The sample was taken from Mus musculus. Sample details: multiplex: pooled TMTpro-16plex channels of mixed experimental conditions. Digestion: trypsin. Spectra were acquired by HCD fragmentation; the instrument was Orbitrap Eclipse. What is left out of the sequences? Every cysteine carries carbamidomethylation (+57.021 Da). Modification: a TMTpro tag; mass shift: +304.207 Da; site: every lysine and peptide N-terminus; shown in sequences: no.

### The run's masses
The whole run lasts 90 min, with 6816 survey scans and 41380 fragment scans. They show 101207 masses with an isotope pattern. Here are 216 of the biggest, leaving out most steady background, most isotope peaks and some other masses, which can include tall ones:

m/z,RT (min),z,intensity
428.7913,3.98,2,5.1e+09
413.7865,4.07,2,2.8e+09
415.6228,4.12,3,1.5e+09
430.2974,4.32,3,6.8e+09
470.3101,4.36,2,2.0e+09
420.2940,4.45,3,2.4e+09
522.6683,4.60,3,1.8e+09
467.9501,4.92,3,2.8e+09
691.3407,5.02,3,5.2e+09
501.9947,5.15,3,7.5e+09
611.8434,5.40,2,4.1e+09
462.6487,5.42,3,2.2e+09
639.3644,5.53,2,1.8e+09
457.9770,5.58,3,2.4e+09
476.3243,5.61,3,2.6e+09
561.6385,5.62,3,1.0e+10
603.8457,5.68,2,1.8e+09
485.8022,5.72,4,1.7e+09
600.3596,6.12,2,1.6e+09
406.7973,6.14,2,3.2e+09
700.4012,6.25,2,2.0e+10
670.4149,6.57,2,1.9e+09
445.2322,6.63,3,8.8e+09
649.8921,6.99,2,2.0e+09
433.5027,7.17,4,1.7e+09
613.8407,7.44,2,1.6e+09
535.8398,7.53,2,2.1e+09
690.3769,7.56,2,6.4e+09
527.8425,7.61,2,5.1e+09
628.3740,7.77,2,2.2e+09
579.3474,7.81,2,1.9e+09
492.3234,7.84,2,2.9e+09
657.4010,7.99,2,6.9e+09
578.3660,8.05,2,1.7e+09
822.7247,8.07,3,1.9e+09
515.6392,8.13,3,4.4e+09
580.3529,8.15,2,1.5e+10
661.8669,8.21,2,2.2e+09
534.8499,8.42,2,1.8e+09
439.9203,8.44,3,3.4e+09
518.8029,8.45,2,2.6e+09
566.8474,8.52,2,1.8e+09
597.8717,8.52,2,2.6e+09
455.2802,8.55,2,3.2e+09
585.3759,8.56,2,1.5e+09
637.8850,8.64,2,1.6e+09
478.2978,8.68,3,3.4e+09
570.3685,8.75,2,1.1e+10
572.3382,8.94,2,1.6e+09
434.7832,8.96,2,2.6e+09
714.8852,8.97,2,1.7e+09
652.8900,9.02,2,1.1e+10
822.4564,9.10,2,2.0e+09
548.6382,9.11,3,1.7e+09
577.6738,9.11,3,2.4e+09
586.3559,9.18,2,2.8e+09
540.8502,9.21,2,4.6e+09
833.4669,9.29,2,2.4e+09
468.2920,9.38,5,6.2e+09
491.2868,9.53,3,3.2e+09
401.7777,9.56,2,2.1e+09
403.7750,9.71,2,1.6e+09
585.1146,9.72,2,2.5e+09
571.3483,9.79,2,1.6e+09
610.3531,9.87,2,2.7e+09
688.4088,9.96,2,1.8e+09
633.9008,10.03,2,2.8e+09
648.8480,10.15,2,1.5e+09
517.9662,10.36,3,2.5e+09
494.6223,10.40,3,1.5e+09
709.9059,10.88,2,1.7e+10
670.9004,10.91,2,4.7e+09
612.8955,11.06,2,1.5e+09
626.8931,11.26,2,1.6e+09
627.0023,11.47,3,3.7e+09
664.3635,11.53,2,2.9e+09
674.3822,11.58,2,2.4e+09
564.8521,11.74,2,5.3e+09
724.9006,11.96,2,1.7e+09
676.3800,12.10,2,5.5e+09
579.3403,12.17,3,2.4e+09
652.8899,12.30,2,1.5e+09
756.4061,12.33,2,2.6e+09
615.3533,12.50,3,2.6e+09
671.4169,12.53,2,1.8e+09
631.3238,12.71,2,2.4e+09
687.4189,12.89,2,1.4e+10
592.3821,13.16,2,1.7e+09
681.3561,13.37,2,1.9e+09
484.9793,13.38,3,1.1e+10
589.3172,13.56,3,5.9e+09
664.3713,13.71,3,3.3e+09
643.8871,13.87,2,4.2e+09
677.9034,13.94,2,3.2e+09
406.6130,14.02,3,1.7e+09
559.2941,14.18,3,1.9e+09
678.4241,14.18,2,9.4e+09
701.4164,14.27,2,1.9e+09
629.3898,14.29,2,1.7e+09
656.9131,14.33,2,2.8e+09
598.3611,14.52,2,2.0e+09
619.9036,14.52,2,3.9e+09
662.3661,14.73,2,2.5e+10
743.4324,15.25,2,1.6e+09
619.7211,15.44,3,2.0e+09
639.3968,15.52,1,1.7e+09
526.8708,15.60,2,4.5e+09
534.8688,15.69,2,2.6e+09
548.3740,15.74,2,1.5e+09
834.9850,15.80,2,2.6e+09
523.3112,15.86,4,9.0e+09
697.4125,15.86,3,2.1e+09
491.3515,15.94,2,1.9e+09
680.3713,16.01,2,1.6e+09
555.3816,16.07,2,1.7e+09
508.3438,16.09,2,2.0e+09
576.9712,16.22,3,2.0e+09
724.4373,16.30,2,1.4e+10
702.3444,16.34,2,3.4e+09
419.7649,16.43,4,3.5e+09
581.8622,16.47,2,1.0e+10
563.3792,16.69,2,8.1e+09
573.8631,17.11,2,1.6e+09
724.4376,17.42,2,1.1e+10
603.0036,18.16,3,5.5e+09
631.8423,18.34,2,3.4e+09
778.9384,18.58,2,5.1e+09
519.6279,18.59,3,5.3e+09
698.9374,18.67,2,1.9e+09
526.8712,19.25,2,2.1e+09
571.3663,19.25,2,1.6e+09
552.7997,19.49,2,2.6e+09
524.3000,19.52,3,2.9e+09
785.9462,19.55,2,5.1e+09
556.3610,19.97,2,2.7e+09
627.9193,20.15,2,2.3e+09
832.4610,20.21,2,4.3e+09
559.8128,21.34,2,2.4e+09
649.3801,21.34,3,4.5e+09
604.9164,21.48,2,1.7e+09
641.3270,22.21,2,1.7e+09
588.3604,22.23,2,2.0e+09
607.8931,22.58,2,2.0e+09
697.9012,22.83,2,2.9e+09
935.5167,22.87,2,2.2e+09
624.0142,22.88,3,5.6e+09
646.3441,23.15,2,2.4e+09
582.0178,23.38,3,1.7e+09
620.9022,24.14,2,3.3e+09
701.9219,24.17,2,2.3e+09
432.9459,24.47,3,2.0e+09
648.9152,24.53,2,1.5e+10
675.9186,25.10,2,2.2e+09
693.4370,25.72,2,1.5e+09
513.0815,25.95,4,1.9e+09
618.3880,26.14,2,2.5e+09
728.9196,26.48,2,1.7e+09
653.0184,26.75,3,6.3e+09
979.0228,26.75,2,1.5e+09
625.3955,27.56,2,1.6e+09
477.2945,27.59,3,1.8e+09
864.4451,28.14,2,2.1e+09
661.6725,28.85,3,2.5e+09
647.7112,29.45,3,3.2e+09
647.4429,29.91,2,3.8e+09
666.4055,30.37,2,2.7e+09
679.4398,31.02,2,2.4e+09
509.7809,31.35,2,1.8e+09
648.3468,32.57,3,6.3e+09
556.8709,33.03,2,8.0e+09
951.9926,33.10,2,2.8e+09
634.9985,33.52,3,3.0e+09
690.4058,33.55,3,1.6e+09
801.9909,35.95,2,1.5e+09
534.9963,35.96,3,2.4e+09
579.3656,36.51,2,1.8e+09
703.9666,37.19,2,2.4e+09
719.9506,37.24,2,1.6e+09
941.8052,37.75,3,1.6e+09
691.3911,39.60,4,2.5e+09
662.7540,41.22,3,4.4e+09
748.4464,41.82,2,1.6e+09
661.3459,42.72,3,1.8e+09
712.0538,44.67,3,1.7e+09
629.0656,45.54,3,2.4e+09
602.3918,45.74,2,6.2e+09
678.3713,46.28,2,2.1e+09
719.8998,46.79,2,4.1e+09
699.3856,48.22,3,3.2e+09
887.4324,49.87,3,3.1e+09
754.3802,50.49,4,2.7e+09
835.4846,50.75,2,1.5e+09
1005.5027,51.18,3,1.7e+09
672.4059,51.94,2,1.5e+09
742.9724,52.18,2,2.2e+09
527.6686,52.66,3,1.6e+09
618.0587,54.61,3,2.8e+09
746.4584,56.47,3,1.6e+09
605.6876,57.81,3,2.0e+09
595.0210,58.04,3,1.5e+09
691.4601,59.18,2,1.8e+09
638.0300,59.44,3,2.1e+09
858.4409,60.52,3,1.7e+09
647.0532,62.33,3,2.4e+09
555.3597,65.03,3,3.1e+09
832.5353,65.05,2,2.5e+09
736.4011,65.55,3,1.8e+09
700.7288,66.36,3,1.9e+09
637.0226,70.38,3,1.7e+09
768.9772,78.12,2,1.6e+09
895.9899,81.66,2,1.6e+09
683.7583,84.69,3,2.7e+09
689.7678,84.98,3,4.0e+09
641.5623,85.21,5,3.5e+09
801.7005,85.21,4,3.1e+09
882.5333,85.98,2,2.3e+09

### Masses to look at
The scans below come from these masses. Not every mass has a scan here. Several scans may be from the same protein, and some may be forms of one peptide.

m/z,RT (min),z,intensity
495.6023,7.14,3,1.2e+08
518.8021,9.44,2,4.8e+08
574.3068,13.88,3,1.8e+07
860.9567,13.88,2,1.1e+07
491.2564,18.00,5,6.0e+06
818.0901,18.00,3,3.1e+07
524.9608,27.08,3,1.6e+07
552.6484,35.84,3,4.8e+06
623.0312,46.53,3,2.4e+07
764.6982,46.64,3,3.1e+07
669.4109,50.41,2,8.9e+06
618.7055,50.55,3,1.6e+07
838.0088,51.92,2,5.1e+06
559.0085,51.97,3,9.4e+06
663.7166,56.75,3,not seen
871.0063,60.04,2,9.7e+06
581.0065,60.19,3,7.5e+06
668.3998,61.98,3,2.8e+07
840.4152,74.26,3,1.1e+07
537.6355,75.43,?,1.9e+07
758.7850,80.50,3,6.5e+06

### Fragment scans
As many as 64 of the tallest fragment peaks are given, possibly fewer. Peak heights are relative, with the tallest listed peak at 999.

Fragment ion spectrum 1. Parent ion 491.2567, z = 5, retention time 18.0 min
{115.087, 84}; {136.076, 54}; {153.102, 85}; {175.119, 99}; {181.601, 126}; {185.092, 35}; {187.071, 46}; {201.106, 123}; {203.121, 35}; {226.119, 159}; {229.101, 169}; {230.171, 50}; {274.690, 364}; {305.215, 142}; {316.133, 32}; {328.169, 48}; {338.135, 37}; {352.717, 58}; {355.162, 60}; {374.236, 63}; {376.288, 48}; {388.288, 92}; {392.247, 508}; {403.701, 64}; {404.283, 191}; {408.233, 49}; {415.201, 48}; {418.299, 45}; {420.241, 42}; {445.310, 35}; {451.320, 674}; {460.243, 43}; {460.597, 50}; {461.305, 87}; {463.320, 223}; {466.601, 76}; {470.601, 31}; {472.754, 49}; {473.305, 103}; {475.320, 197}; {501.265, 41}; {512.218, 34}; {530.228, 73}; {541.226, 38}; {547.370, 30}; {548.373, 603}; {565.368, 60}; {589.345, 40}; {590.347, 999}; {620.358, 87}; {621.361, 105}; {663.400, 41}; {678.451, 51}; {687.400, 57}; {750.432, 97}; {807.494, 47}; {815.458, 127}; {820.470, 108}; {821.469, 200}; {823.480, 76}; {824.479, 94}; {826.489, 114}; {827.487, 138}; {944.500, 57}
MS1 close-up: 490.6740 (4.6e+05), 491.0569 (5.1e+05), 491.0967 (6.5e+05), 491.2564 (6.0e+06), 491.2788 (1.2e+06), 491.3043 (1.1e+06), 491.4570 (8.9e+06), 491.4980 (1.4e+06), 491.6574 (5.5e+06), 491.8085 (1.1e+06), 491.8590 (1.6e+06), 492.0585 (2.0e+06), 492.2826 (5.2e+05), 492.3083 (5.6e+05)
Suggested sequence: VADPQEGESASPMVSDPK (near certain)
Source protein: Tetratricopeptide repeat protein 1 (Ttc1, Q91Z38)
Interpreted peaks:
internal-SP: 185.09
internal-AD: 187.07
internal-PM-CO: 201.11
internal-PQ: 226.12
internal-PM: 229.10
y2++: 274.69
intact tag: 305.22
internal-SPM: 316.13
internal-PMV: 328.17
internal-PQE: 355.16
a1: 376.29
b1: 404.28
internal-SPMV: 415.20
y1: 451.32
b2: 475.32
internal-PMVSD: 530.23
internal-PQEGE: 541.23
y2: 548.37
b3: 590.35
y3: 663.40
b4: 687.40
y4: 750.43
b5: 815.46
b6: 944.50

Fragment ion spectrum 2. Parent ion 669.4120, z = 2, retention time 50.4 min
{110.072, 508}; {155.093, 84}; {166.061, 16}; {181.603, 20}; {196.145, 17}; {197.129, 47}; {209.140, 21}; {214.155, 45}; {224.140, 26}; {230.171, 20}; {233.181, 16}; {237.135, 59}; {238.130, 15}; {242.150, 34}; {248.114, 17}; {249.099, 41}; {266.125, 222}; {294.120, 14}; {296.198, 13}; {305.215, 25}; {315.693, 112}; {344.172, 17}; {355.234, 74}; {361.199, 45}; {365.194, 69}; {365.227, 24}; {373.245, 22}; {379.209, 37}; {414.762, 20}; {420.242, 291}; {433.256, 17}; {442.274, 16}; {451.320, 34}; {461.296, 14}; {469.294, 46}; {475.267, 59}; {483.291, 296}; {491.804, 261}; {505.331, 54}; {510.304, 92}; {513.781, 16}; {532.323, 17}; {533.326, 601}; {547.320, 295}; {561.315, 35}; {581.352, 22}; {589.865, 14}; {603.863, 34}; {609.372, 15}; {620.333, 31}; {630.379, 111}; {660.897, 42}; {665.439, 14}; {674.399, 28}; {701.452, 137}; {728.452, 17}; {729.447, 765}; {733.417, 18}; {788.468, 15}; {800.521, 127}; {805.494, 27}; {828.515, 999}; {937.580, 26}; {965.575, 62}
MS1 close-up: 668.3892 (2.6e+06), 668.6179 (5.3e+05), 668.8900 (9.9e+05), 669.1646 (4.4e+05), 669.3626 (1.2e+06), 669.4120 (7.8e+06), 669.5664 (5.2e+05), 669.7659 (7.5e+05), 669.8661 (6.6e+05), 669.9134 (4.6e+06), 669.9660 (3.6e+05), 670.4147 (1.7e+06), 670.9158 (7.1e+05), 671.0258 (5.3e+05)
Suggested sequence: DIPVVHQLL (near certain)
Source protein: Glycylpeptide N-tetradecanoyltransferase 1 (Nmt1, O70310)
Interpreted peaks:
imm. H: 110.07
internal-PV: 197.13
internal-VH-CO: 209.14
internal-QL-CO: 214.16
internal-VH: 237.14
internal-HQ-CO: 238.13
internal-QL: 242.15
internal-HQ: 266.13
internal-PVV: 296.20
intact tag: 305.22
y3-H2O: 355.23
internal-VHQ: 365.19
y3: 373.25
internal-HQL: 379.21
b1: 420.24
internal-PVVH: 433.26
b6++: 483.29
a2: 505.33
y4: 510.30
b2: 533.33
b7++: 547.32
internal-PVVHQ: 561.32
b8++: 603.86
y5: 609.37
b3: 630.38
p-NH3++: 660.90
internal-PVVHQL: 674.40
a4: 701.45
b4: 729.45
y7-NH3: 788.47
a5: 800.52
y7: 805.49
b5: 828.52
a6: 937.58
b6: 965.58

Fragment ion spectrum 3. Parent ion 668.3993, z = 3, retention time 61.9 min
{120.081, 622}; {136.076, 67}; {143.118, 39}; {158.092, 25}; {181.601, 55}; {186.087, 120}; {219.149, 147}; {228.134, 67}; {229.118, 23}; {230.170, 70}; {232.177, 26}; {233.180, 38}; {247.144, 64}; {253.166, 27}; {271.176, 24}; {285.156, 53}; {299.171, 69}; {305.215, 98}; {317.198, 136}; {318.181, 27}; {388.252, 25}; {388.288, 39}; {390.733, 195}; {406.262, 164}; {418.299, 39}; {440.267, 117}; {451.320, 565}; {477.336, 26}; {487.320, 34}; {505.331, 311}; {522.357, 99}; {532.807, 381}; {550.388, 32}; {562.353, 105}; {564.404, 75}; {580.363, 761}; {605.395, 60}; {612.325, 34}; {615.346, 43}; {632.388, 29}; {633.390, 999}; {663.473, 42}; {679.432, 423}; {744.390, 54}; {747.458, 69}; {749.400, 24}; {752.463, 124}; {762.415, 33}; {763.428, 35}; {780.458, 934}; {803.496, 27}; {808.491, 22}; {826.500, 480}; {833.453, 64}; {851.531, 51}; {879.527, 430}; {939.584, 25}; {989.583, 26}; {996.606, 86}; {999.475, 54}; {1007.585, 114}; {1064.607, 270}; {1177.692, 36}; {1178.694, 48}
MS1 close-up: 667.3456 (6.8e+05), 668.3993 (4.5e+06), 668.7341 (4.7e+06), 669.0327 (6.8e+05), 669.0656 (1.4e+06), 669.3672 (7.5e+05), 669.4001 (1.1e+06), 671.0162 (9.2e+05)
Suggested sequence: TVQFVQGIFVEK (near certain)
Source protein: Ras-related protein Rap-1A (Rap1a, P62835) (or a close relative)
Interpreted peaks:
imm. F: 120.08
internal-QG-CO: 158.09
internal-QG: 186.09
internal-FV-CO: 219.15
internal-VQ: 228.13
internal-VE: 229.12
internal-FV: 247.14
internal-VQG: 285.16
internal-QGI: 299.17
intact tag: 305.22
internal-GIF: 318.18
b1: 406.26
y1: 451.32
a2: 477.34
b2-H2O: 487.32
b2: 505.33
y2-H2O: 562.35
y2: 580.36
a3: 605.40
b3: 633.39
y3: 679.43
a4: 752.46
b4-NH3: 763.43
b4: 780.46
y4-H2O: 808.49
y4: 826.50
a5: 851.53
b5: 879.53
y5: 939.58
b6-H2O: 989.58
y6: 996.61
b6: 1007.59
b7: 1064.61
b8: 1177.69
b8 isotope: 1178.69

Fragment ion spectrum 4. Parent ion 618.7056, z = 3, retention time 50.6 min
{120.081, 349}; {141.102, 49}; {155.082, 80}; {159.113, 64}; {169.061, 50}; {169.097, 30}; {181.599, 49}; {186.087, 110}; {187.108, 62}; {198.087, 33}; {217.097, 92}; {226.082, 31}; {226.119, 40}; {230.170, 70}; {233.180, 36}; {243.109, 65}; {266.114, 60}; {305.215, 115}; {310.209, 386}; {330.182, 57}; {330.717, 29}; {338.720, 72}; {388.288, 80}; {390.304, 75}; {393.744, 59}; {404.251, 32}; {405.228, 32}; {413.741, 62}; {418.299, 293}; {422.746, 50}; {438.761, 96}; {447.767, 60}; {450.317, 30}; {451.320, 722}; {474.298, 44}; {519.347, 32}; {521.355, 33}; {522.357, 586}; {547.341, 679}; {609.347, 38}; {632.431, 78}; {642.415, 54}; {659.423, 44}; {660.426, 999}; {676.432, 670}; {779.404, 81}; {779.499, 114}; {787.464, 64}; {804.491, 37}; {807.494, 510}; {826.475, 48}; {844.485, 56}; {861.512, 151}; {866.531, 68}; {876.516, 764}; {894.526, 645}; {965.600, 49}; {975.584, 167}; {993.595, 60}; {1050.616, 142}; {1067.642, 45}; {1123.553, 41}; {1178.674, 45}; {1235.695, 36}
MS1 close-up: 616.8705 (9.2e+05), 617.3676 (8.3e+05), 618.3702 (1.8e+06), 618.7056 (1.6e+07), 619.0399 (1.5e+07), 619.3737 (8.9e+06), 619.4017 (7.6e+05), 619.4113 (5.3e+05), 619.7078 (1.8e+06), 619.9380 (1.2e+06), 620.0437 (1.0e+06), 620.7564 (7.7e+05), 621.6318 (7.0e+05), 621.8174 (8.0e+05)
Suggested sequence: IELFSVGQGPAK (near certain)
Source protein: Glycylpeptide N-tetradecanoyltransferase 1 (Nmt1, O70310)
Interpreted peaks:
imm. F: 120.08
internal-PA-CO: 141.10
internal-GP: 155.08
internal-SV-CO: 159.11
internal-PA: 169.10
internal-GQ: 186.09
internal-SV: 187.11
internal-GPA: 226.12
internal-GQG: 243.11
intact tag: 305.22
y3++: 310.21
y4++: 338.72
a1: 390.30
b1: 418.30
y6-NH3++: 422.75
y1: 451.32
a2: 519.35
y2: 522.36
b2: 547.34
a3: 632.43
b3-H2O: 642.42
b3: 660.43
y4: 676.43
a4: 779.50
y5-NH3: 787.46
y5: 804.49
b4: 807.49
y6-NH3: 844.49
y6: 861.51
a5: 866.53
b5-H2O: 876.52
b5: 894.53
a6: 965.60
b6-H2O: 975.58
b6: 993.60
b7: 1050.62
b8: 1178.67
b9: 1235.70

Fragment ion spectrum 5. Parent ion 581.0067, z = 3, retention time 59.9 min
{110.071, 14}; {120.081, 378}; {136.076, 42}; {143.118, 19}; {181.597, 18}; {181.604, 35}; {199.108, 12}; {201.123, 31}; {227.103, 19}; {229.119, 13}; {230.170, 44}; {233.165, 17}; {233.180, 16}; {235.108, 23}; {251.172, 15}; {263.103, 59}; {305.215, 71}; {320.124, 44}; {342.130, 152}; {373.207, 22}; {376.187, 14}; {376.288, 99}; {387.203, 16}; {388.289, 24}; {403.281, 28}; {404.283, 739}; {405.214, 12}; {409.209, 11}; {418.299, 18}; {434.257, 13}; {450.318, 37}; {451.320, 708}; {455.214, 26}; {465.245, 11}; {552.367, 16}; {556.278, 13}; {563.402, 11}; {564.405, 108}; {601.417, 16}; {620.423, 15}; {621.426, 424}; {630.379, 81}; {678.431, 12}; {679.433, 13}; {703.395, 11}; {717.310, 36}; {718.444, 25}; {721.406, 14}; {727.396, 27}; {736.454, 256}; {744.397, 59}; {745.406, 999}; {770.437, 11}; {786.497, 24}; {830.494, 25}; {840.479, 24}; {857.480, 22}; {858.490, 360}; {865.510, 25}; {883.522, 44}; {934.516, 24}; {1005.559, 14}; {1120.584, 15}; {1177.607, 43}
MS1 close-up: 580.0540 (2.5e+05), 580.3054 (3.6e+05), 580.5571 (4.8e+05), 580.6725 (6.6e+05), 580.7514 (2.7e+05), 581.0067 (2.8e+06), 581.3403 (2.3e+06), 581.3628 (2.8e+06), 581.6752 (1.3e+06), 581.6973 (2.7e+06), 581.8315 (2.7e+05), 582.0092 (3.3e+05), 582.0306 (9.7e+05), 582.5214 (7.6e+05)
Suggested sequence: VPEDLFN(+0.98)GLK (near certain)
Source protein: Tetratricopeptide repeat protein 1 (Ttc1, Q91Z38)
Interpreted peaks:
imm. F: 120.08
internal-PE-CO: 199.11
internal-DL-CO: 201.12
internal-PE: 227.10
internal-DL: 229.12
internal-FN(+0.98)-CO: 235.11
internal-FN(+0.98): 263.10
intact tag: 305.22
internal-FN(+0.98)G: 320.12
internal-PED: 342.13
internal-DLF: 376.19
a1: 376.29
b1: 404.28
y1: 451.32
internal-PEDL: 455.21
y2: 564.41
y3: 621.43
b3: 630.38
internal-PEDLFN(+0.98): 717.31
y4-H2O: 718.44
b4-H2O: 727.40
y4: 736.45
b4: 745.41
a5: 830.49
b5-H2O: 840.48
b5: 858.49
y5: 883.52
b6: 1005.56
b7: 1120.58
b8: 1177.61

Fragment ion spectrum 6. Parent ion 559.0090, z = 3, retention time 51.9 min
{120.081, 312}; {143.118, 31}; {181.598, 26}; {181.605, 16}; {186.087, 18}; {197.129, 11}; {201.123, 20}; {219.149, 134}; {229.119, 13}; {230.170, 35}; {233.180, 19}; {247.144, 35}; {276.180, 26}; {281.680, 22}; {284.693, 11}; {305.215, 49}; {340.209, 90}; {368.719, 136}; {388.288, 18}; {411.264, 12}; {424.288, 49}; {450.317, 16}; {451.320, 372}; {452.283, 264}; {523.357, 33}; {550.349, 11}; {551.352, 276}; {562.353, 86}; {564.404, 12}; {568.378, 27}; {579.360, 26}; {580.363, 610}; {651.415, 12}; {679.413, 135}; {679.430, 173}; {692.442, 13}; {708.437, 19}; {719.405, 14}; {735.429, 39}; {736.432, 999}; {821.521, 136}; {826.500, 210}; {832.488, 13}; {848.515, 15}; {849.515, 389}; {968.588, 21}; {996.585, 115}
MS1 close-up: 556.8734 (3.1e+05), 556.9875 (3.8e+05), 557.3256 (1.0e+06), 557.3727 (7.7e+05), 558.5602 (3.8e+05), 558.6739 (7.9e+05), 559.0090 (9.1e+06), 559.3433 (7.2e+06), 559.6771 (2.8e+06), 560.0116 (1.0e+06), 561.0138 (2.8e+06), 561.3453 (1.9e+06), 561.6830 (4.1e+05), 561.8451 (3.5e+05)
Relative to scan 3, the neutral mass is about 328.17 Da lighter. Recurring here: scan 3's y1, y2, y3 and y4. Shifted by that mass: that scan's b4 to 452.28 (b1 here), b5 to 551.35 (b2 here), b6 to 679.41 (b3 here), b7 to 736.43 (b4 here), b8 to 849.52 (b5 here).
Suggested sequence: FVQGIFVEK (near certain)
Source protein: Ras-related protein Rap-1A (Rap1a, P62835) (or a close relative)
Interpreted peaks:
imm. F: 120.08
internal-QG: 186.09
internal-VE-CO: 201.12
internal-FV-CO: 219.15
internal-VE: 229.12
internal-FV: 247.14
y2-H2O++: 281.68
intact tag: 305.22
a1: 424.29
y1: 451.32
b1: 452.28
a2: 523.36
b2: 551.35
y2-H2O: 562.35
y2: 580.36
a3: 651.42
b3: 679.41
y3: 679.43
a4: 708.44
b4-NH3: 719.41
b4: 736.43
a5: 821.52
y4: 826.50
b5-NH3: 832.49
b5: 849.52
a6: 968.59
b6: 996.59

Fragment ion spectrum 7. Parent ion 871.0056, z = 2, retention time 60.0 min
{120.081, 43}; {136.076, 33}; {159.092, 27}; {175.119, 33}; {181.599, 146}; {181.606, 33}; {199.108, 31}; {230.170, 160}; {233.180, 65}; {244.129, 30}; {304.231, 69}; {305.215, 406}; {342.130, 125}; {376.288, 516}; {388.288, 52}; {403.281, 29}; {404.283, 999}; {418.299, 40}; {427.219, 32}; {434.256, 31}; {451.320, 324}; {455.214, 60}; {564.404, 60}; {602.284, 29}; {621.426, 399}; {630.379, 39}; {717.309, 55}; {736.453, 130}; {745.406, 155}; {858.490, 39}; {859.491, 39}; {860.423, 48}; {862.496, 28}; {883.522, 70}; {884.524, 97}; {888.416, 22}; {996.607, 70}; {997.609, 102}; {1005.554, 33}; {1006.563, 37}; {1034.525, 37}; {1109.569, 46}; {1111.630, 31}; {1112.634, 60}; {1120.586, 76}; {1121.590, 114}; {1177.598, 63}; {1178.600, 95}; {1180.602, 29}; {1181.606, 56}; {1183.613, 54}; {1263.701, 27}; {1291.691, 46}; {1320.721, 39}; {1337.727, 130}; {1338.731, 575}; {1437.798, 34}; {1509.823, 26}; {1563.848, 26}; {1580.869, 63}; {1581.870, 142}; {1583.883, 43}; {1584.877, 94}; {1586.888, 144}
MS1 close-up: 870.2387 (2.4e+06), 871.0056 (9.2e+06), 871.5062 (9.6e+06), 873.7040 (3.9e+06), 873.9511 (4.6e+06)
Same neutral mass as scan 5, in a different charge state and at about the same time. Recurring here: that scan's b6, b7, b8, y1, y2, y3, y4 and y5.
Suggested sequence: VPEDLFN(+0.98)GLK (near certain)
Source protein: Tetratricopeptide repeat protein 1 (Ttc1, Q91Z38)
Interpreted peaks:
imm. F: 120.08
intact tag: 305.22
internal-PED: 342.13
a1: 376.29
b1: 404.28
y1: 451.32
internal-PEDL: 455.21
y2: 564.40
internal-PEDLF: 602.28
y3: 621.43
b3: 630.38
internal-PEDLFN(+0.98): 717.31
y4: 736.45
b4: 745.41
b5: 858.49
b5 isotope: 859.49
p-NH3++: 862.50
y5: 883.52
y6: 996.61
b6: 1005.55
b6 isotope: 1006.56
y7: 1111.63
b7: 1120.59
b8: 1177.60
y9: 1337.73

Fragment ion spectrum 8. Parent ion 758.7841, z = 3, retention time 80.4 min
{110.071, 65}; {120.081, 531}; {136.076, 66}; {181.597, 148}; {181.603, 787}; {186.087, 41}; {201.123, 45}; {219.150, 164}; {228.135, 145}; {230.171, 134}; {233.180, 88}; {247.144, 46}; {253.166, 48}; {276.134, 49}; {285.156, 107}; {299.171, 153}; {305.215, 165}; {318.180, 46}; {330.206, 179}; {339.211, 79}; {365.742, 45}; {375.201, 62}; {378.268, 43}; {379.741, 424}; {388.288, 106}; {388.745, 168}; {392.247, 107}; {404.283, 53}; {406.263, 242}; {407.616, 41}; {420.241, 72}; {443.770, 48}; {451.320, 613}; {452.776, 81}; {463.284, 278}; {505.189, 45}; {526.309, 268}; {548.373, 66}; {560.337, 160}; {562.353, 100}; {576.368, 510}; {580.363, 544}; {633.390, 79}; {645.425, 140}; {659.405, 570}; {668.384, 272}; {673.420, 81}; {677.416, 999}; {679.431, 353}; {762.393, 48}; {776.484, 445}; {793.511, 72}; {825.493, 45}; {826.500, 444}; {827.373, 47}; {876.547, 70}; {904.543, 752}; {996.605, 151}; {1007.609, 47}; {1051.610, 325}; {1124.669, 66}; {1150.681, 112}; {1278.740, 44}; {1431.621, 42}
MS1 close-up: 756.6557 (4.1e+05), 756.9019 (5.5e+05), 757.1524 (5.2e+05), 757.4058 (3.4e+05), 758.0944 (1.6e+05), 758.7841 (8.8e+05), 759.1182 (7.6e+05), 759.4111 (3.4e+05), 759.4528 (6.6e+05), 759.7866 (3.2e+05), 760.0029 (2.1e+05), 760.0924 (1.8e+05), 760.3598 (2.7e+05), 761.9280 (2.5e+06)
Relative to scan 3, the neutral mass is about 271.15 Da heavier. Recurring here: scan 3's y1, y2, y3, y4 and y6. Moved by the same mass: scan 3's b1 to 677.42 (b4 here), b2 to 776.48 (b5 here), b3 to 904.54 (b6 here), b4 to 1051.61 (b7 here), b5 to 1150.68 (b8 here).
Suggested sequence: SALTVQFVQGIFVEK (near certain)
Source protein: Ras-related protein Rap-1A (Rap1a, P62835) (or a close relative)
Interpreted peaks:
imm. F: 120.08
internal-QG: 186.09
internal-TV: 201.12
internal-FV-CO: 219.15
internal-VQ: 228.14
internal-FV: 247.14
internal-QF: 276.13
internal-VQG: 285.16
internal-QGI: 299.17
intact tag: 305.22
internal-GIF: 318.18
internal-VQF: 375.20
b1: 392.25
y1: 451.32
b2: 463.28
a3: 548.37
y2-H2O: 562.35
b3: 576.37
y2: 580.36
b4-H2O: 659.41
b4: 677.42
y3: 679.43
b5: 776.48
y4: 826.50
a6: 876.55
b6: 904.54
y6: 996.61
b7: 1051.61
y7: 1124.67
b8: 1150.68
b9: 1278.74

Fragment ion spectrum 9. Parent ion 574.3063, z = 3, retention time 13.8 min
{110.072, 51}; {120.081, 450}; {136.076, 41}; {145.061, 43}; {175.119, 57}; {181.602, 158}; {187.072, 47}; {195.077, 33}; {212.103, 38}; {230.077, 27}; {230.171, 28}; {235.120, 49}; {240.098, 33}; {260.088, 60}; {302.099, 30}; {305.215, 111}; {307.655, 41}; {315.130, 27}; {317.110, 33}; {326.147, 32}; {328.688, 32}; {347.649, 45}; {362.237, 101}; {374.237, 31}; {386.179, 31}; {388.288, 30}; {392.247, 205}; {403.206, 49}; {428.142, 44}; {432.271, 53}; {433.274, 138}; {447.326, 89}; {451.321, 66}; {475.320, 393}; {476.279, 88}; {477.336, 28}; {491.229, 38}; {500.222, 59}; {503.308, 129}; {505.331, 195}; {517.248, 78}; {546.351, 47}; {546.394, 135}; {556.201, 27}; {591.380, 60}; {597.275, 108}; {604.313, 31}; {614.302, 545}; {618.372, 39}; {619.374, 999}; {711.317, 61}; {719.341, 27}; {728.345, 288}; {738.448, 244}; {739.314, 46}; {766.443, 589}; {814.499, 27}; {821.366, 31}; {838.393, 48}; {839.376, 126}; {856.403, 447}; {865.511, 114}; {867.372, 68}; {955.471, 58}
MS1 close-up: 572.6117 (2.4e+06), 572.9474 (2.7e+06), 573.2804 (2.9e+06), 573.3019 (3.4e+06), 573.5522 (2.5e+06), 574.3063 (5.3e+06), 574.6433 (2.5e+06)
Suggested sequence: SINFVQNPNNNR (near certain)
Source protein: Tetratricopeptide repeat protein 1 (Ttc1, Q91Z38)
Interpreted peaks:
imm. F: 120.08
y1: 175.12
internal-NP: 212.10
intact tag: 305.22
y5++: 307.66
internal-NPN: 326.15
y3-NH3: 386.18
b1: 392.25
y3: 403.21
a2: 477.34
y4-NH3: 500.22
b2: 505.33
y4: 517.25
a3: 591.38
y5-NH3: 597.28
y5: 614.30
b3: 619.37
y6-NH3: 711.32
y6: 728.35
a4: 738.45
b4: 766.44
y7-NH3: 839.38
y7: 856.40
b5: 865.51
y8: 955.47

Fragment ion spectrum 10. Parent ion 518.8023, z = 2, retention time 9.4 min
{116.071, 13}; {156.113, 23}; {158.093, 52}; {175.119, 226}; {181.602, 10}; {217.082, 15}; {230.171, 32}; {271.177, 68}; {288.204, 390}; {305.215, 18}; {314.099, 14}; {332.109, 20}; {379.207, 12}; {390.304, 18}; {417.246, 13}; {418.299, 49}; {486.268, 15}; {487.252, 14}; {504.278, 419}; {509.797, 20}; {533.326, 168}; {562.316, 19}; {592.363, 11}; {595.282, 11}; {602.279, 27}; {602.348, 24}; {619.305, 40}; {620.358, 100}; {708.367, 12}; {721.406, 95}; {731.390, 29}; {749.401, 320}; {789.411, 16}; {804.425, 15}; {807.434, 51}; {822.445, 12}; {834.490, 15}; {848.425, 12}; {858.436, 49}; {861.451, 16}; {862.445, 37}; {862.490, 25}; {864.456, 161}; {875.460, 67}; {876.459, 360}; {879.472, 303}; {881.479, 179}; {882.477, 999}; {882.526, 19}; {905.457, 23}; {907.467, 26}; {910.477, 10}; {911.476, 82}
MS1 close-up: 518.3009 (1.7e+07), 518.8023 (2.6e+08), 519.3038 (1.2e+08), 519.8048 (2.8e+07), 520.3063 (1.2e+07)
Suggested sequence: unidentified

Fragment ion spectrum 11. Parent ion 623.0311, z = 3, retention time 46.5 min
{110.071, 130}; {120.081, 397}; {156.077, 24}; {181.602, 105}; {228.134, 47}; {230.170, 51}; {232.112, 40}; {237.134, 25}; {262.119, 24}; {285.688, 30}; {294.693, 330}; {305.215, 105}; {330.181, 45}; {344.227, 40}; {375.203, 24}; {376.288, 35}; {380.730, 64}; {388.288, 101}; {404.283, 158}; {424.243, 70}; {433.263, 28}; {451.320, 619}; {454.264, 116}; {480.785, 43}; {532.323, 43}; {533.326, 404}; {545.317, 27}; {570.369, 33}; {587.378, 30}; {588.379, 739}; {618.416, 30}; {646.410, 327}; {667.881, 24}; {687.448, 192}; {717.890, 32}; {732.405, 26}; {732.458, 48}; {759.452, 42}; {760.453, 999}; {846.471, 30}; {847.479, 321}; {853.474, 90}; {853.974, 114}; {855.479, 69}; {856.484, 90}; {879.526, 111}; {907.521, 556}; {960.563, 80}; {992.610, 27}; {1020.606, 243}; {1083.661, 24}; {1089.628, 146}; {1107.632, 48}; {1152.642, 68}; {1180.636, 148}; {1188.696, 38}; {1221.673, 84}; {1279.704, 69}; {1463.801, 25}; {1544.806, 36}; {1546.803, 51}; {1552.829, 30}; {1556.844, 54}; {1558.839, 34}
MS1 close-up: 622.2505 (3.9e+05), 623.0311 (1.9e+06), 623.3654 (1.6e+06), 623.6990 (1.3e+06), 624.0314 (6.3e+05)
Suggested sequence: VEINFLCVHK (near certain)
Source protein: Glycylpeptide N-tetradecanoyltransferase 1 (Nmt1, O70310) (or a close relative)
Interpreted peaks:
imm. H: 110.07
imm. F: 120.08
internal-IN: 228.13
internal-VH: 237.13
internal-NF: 262.12
y2++: 294.69
intact tag: 305.22
y3++: 344.23
internal-INF: 375.20
a1: 376.29
b1: 404.28
y4++: 424.24
y1: 451.32
y5++: 480.79
b2: 533.33
y2-H2O: 570.37
y2: 588.38
a3: 618.42
b3: 646.41
y8++: 667.88
y3: 687.45
y9++: 732.41
a4: 732.46
b4: 760.45
y4: 847.48
a5: 879.53
b5: 907.52
y5: 960.56
a6: 992.61
b6: 1020.61
y6: 1107.63
a7: 1152.64
b7: 1180.64
y7: 1221.67
b8: 1279.70
y9: 1463.80

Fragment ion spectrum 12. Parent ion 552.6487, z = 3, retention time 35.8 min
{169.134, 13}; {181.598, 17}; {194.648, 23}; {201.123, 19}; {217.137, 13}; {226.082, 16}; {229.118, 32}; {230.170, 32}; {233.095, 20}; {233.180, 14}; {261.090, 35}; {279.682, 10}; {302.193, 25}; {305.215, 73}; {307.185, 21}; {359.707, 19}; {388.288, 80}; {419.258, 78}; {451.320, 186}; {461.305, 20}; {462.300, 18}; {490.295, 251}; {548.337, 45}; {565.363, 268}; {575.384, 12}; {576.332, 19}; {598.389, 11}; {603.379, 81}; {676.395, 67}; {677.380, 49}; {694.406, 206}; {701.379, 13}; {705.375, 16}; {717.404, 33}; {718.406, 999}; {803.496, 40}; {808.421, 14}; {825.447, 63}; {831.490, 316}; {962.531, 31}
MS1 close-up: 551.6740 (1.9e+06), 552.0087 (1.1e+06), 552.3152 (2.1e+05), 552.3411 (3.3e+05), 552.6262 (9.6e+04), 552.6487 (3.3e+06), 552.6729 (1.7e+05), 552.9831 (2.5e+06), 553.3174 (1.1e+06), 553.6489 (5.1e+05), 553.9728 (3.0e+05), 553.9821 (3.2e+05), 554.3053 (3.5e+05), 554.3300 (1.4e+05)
Suggested sequence: NALDLMENK (near certain)
Source protein: Glycylpeptide N-tetradecanoyltransferase 1 (Nmt1, O70310) (or a close relative)
Interpreted peaks:
internal-LD-CO: 201.12
internal-LD: 229.12
internal-ME-CO: 233.10
internal-ME: 261.09
intact tag: 305.22
b1: 419.26
y1: 451.32
a2: 462.30
b2: 490.30
y2-NH3: 548.34
y2: 565.36
a3: 575.38
b3: 603.38
y3-H2O: 676.40
y3-NH3: 677.38
y3: 694.41
b4-NH3: 701.38
b4: 718.41
a5: 803.50
y4-NH3: 808.42
y4: 825.45
b5: 831.49
b6: 962.53

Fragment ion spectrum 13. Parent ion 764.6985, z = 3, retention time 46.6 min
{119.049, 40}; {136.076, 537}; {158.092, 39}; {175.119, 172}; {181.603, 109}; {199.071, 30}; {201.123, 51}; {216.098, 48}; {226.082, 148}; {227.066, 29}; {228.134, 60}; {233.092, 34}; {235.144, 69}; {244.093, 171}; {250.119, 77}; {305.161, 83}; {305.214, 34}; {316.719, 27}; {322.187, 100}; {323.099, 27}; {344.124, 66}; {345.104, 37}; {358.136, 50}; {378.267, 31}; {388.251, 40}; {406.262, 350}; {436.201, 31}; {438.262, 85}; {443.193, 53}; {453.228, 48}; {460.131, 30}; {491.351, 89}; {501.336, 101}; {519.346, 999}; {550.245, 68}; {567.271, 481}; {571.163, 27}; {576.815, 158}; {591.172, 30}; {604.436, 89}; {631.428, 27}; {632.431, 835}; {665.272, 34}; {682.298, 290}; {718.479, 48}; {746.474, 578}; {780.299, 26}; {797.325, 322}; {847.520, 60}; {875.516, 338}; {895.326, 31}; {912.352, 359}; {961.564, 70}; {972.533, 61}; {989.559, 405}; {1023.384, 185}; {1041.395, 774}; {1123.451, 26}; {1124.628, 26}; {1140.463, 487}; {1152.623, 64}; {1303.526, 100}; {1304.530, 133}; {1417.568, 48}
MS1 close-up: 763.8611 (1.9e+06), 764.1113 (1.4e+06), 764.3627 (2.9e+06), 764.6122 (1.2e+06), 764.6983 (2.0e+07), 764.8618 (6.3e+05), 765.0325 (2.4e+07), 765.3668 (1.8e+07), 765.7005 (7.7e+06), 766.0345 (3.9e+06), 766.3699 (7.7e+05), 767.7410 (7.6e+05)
Suggested sequence: TLLNENYVEDDDNMFR (near certain)
Source protein: Glycylpeptide N-tetradecanoyltransferase 1 (Nmt1, O70310) (or a close relative)
Interpreted peaks:
imm. Y: 136.08
y1-NH3: 158.09
y1: 175.12
internal-NE-CO: 216.10
internal-NE-H2O: 226.08
internal-LN: 228.13
internal-NE: 244.09
y2-NH3: 305.16
intact tag: 305.21
y2: 322.19
internal-DDN: 345.10
internal-NEN: 358.14
a1: 378.27
b1: 406.26
y3-NH3: 436.20
y3: 453.23
internal-DDDN: 460.13
a2: 491.35
b2-H2O: 501.34
b2: 519.35
y4-NH3: 550.25
y4: 567.27
a3: 604.44
b3: 632.43
y5-NH3: 665.27
y5: 682.30
a4: 718.48
b4: 746.47
y6-NH3: 780.30
y6: 797.33
a5: 847.52
b5: 875.52
y7-NH3: 895.33
y7: 912.35
a6: 961.56
b6-NH3: 972.53
b6: 989.56
y8-H2O: 1023.38
y8: 1041.40
a7: 1124.63
y9: 1140.46
b7: 1152.62
y10: 1303.53
y10 isotope: 1304.53
y11: 1417.57

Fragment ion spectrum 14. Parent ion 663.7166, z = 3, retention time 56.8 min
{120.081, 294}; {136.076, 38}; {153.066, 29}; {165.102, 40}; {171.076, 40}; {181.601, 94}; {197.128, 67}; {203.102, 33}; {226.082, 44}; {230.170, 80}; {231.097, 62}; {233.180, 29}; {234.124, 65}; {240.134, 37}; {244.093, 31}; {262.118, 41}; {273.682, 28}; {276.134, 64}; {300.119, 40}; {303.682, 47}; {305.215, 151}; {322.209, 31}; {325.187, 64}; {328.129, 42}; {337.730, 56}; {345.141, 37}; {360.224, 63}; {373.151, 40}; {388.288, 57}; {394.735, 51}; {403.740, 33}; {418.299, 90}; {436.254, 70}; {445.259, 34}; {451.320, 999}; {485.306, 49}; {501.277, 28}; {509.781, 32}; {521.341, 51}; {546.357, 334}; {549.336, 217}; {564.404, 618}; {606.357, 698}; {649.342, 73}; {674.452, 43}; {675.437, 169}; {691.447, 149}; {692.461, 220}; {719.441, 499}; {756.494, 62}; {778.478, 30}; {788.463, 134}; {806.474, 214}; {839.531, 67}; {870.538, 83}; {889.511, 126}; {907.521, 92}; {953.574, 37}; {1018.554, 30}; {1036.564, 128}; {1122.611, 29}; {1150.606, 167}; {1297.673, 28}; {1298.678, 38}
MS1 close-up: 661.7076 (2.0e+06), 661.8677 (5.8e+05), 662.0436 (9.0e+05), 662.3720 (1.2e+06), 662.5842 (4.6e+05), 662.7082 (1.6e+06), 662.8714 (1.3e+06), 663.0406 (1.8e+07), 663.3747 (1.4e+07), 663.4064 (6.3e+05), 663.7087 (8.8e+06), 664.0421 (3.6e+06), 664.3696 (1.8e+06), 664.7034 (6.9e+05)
Suggested sequence: PFGLSTENFQIK (near certain)
Source protein: Tetratricopeptide repeat protein 1 (Ttc1, Q91Z38)
Interpreted peaks:
imm. F: 120.08
internal-TE-CO: 203.10
internal-EN-H2O: 226.08
internal-TE: 231.10
internal-NF-CO: 234.12
internal-EN: 244.09
internal-NF: 262.12
internal-FQ: 276.13
intact tag: 305.22
internal-TEN: 345.14
y1: 451.32
a2: 521.34
b2: 549.34
y2: 564.40
b3: 606.36
y3-H2O: 674.45
y3-NH3: 675.44
a4: 691.45
y3: 692.46
b4: 719.44
a5: 778.48
b5-H2O: 788.46
b5: 806.47
y4: 839.53
b6-H2O: 889.51
b6: 907.52
y5: 953.57
b7-H2O: 1018.55
b7: 1036.56
a8: 1122.61
b8: 1150.61
b9: 1297.67
b9 isotope: 1298.68

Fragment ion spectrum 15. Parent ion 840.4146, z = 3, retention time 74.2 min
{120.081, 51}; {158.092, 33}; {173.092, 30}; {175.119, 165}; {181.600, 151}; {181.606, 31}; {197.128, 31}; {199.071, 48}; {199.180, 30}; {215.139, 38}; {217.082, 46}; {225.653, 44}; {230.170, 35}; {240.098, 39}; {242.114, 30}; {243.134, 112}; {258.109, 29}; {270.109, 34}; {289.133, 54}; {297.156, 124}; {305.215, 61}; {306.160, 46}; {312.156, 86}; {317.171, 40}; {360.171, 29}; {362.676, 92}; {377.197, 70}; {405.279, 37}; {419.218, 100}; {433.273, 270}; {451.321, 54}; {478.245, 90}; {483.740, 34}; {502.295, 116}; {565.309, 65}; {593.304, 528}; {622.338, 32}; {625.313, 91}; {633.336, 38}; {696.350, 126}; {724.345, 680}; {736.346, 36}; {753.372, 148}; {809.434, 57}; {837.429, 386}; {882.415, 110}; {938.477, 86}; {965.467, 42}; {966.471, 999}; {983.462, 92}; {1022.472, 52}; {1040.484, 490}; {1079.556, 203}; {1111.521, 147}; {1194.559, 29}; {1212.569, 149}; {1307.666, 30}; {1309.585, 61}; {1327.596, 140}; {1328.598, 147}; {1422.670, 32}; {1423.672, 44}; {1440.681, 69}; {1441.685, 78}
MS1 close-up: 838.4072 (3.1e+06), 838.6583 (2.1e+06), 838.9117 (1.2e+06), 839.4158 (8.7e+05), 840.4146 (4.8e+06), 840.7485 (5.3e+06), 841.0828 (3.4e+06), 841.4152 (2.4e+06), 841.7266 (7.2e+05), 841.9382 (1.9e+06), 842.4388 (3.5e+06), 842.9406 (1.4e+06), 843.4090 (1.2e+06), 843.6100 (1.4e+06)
Suggested sequence: QCMLEILDTAGTEQFTAMR (near certain)
Source protein: Ras-related protein Rap-1A (Rap1a, P62835) (or a close relative)
Interpreted peaks:
imm. F: 120.08
y1-NH3: 158.09
internal-TA: 173.09
y1: 175.12
internal-DT-H2O: 199.07
internal-LE-CO: 215.14
internal-DT: 217.08
internal-EQ-H2O: 240.10
internal-LE: 243.13
internal-EQ: 258.11
y2-NH3: 289.13
intact tag: 305.22
y2: 306.16
y3-NH3: 360.17
y3: 377.20
a1: 405.28
b1: 433.27
y4: 478.25
a2: 565.31
b2: 593.30
y5: 625.31
a3: 696.35
b3: 724.35
y6-NH3: 736.35
y6: 753.37
a4: 809.43
b4: 837.43
y7: 882.42
a5: 938.48
b5: 966.47
y8: 983.46
y9-H2O: 1022.47
y9: 1040.48
b6: 1079.56
y10: 1111.52
y11-H2O: 1194.56
y11: 1212.57
b8: 1307.67
y12-H2O: 1309.59
y12: 1327.60
y12 isotope: 1328.60
y13-H2O: 1422.67
y13-H2O isotope: 1423.67
y13: 1440.68
y13 isotope: 1441.69

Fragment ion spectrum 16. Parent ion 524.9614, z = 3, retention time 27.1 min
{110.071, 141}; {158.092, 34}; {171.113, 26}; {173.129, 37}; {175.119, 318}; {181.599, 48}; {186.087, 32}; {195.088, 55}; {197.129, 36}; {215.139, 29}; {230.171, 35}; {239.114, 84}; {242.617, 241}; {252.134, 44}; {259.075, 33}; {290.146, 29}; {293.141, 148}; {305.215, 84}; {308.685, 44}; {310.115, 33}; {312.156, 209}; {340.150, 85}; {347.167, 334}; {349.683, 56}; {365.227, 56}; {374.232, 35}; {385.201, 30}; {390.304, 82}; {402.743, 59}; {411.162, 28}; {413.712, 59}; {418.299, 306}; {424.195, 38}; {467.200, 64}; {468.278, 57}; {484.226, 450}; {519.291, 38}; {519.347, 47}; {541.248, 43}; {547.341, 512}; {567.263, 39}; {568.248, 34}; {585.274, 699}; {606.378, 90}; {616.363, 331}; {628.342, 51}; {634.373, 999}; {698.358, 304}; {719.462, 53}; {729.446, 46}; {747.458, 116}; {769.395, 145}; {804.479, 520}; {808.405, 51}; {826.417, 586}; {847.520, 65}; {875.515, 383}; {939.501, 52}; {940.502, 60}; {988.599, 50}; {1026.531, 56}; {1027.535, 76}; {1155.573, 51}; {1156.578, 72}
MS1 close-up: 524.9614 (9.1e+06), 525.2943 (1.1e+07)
Suggested sequence: LESLGALTHGDR (near certain)
Source protein: Protein strawberry notch homolog 2 (Sbno2, Q7TNB8)
Interpreted peaks:
imm. H: 110.07
y1-NH3: 158.09
internal-LG: 171.11
y1: 175.12
internal-HG: 195.09
internal-LT-H2O: 197.13
internal-LT: 215.14
internal-TH: 239.11
y4++: 242.62
y2: 290.15
y5++: 293.14
intact tag: 305.22
internal-HGD: 310.12
y3: 347.17
y6++: 349.68
y7++: 385.20
a1: 390.30
internal-THGD: 411.16
y8++: 413.71
b1: 418.30
y4-NH3: 467.20
y4: 484.23
a2: 519.35
b2: 547.34
y5-H2O: 567.26
y5-NH3: 568.25
y5: 585.27
a3: 606.38
b3-H2O: 616.36
b3: 634.37
y6: 698.36
a4: 719.46
b4-H2O: 729.45
b4: 747.46
y7: 769.40
b5: 804.48
y8-H2O: 808.41
y8: 826.42
a6: 847.52
b6: 875.52
y9: 939.50
y9 isotope: 940.50
b7: 988.60
y10: 1026.53
y11: 1155.57
y11 isotope: 1156.58

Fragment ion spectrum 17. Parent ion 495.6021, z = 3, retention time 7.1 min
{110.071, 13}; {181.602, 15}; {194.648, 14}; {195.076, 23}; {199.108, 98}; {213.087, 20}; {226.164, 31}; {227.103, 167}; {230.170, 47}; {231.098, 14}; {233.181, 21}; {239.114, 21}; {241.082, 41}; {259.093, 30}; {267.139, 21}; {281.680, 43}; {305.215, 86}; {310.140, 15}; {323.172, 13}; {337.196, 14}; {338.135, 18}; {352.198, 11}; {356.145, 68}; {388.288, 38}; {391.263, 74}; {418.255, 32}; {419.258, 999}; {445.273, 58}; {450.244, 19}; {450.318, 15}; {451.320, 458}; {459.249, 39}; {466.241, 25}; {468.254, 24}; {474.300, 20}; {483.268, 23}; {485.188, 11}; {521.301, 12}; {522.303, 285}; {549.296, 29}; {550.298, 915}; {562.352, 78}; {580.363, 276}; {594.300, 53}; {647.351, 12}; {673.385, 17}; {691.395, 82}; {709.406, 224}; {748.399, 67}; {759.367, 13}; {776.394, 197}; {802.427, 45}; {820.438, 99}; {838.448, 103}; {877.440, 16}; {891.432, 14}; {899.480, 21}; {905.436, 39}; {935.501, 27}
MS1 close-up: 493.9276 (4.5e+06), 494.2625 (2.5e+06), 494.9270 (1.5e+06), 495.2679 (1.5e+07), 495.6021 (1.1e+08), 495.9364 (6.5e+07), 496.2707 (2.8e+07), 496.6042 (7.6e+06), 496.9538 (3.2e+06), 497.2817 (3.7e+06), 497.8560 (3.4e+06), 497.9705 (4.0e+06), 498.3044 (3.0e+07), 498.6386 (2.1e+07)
Suggested sequence: NMPEEEK (near certain)
Source protein: Tetratricopeptide repeat protein 1 (Ttc1, Q91Z38)
Interpreted peaks:
internal-PE-CO: 199.11
y1++: 226.16
internal-PE: 227.10
internal-EE-CO: 231.10
internal-EE-H2O: 241.08
internal-EE: 259.09
y2-H2O++: 281.68
intact tag: 305.22
internal-PEE-H2O: 338.14
internal-PEE: 356.15
a1: 391.26
b1: 419.26
y1: 451.32
y5-H2O++: 459.25
y5++: 468.25
internal-PEEE: 485.19
a2: 522.30
b2: 550.30
y2-H2O: 562.35
y2: 580.36
b3: 647.35
y3-H2O: 691.40
y3: 709.41
a4: 748.40
b4-NH3: 759.37
b4: 776.39
y4-H2O: 820.44
y4: 838.45
a5: 877.44
b5: 905.44
y5: 935.50

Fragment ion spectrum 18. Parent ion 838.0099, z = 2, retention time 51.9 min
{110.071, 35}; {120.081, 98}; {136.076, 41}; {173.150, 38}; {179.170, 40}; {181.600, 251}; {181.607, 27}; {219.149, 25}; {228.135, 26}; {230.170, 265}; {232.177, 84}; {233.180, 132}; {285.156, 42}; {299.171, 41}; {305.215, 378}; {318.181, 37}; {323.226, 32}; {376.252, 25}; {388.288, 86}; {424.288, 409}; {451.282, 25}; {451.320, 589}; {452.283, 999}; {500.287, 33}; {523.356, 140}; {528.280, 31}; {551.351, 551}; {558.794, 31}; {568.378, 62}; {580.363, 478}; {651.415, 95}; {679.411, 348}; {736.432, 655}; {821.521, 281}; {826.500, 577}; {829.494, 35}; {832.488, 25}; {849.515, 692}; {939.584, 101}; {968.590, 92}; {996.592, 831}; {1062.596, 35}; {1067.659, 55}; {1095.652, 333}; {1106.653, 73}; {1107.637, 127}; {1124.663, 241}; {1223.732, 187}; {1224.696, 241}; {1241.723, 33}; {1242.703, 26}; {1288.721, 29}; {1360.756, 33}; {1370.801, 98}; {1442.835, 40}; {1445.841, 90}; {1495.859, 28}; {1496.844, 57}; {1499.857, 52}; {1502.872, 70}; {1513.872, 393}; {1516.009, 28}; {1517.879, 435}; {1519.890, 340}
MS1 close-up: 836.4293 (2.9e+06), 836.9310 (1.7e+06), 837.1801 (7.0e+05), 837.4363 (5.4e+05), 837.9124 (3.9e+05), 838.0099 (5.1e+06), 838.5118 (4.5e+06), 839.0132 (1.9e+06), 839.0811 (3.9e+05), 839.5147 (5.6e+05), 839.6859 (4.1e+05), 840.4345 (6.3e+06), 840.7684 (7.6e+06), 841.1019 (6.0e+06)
Same neutral mass as scan 6, in a different charge state and at about the same time. The peaks in common include that scan's b2, b3, b4, b5, b6, y1, y2 and y4.
Suggested sequence: FVQGIFVEK (near certain)
Source protein: Ras-related protein Rap-1A (Rap1a, P62835) (or a close relative)
Interpreted peaks:
imm. F: 120.08
internal-VQ: 228.14
internal-VQG: 285.16
internal-QGI: 299.17
intact tag: 305.22
internal-GIF: 318.18
a1: 424.29
y1: 451.32
b1: 452.28
a2: 523.36
b2: 551.35
y2: 580.36
a3: 651.42
b3: 679.41
b4: 736.43
a5: 821.52
y4: 826.50
p-NH3++: 829.49
b5-NH3: 832.49
b5: 849.52
y5: 939.58
a6: 968.59
b6: 996.59
a7: 1067.66
b7: 1095.65
y7-H2O: 1106.65
y7-NH3: 1107.64
y7: 1124.66
y8: 1223.73
b8: 1224.70

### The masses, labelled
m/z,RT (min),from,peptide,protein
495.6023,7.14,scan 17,NMPEEEK,Ttc1
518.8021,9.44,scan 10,not assigned,-
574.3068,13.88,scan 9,SINFVQNPNNNR,Ttc1
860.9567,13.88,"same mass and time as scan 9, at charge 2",SINFVQNPNNNR,Ttc1
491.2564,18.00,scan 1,VADPQEGESASPMVSDPK,Ttc1
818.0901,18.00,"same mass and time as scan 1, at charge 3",VADPQEGESASPMVSDPK,Ttc1
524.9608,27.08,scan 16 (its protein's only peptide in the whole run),LESLGALTHGDR,Sbno2 (rests on one peptide)
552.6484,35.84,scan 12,NALDLMENK,Nmt1 (or a close relative)
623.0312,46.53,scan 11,VEINFLCVHK,Nmt1 (or a close relative)
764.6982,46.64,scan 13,TLLNENYVEDDDNMFR,Nmt1 (or a close relative)
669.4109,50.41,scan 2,DIPVVHQLL,Nmt1
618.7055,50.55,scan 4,IELFSVGQGPAK,Nmt1
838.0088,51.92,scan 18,FVQGIFVEK,Rap1a (or a close relative)
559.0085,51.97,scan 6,FVQGIFVEK,Rap1a (or a close relative)
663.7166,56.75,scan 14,PFGLSTENFQIK,Ttc1
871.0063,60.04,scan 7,VPEDLFN(+0.98)GLK,Ttc1
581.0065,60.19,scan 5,VPEDLFN(+0.98)GLK,Ttc1
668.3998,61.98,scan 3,TVQFVQGIFVEK,Rap1a (or a close relative)
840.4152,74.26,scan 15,QCMLEILDTAGTEQFTAMR,Rap1a (or a close relative)
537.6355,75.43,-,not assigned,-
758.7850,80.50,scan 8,SALTVQFVQGIFVEK,Rap1a (or a close relative)

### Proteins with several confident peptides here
- Scans 1, 5, 7, 9, 14 and 17: 5 peptides of Tetratricopeptide repeat protein 1 (Ttc1, Q91Z38). These scans cover residues 10-37, 103-109, 261-272 and 281-292 of its 292 residues.
- Scans 2, 4, 11, 12 and 13: 5 peptides of Glycylpeptide N-tetradecanoyltransferase 1 (Nmt1, O70310). These scans cover residues 96-107, 174-189, 243-252, 345-353 and 451-459 of its 496 residues. 3 of the peptides could also come from a close relative.
- Scans 3, 6, 8, 15 and 18: 4 peptides of Ras-related protein Rap-1A (Rap1a, P62835). These scans cover residues 17-31 and 50-68 of its 184 residues. Each could also come from a close relative.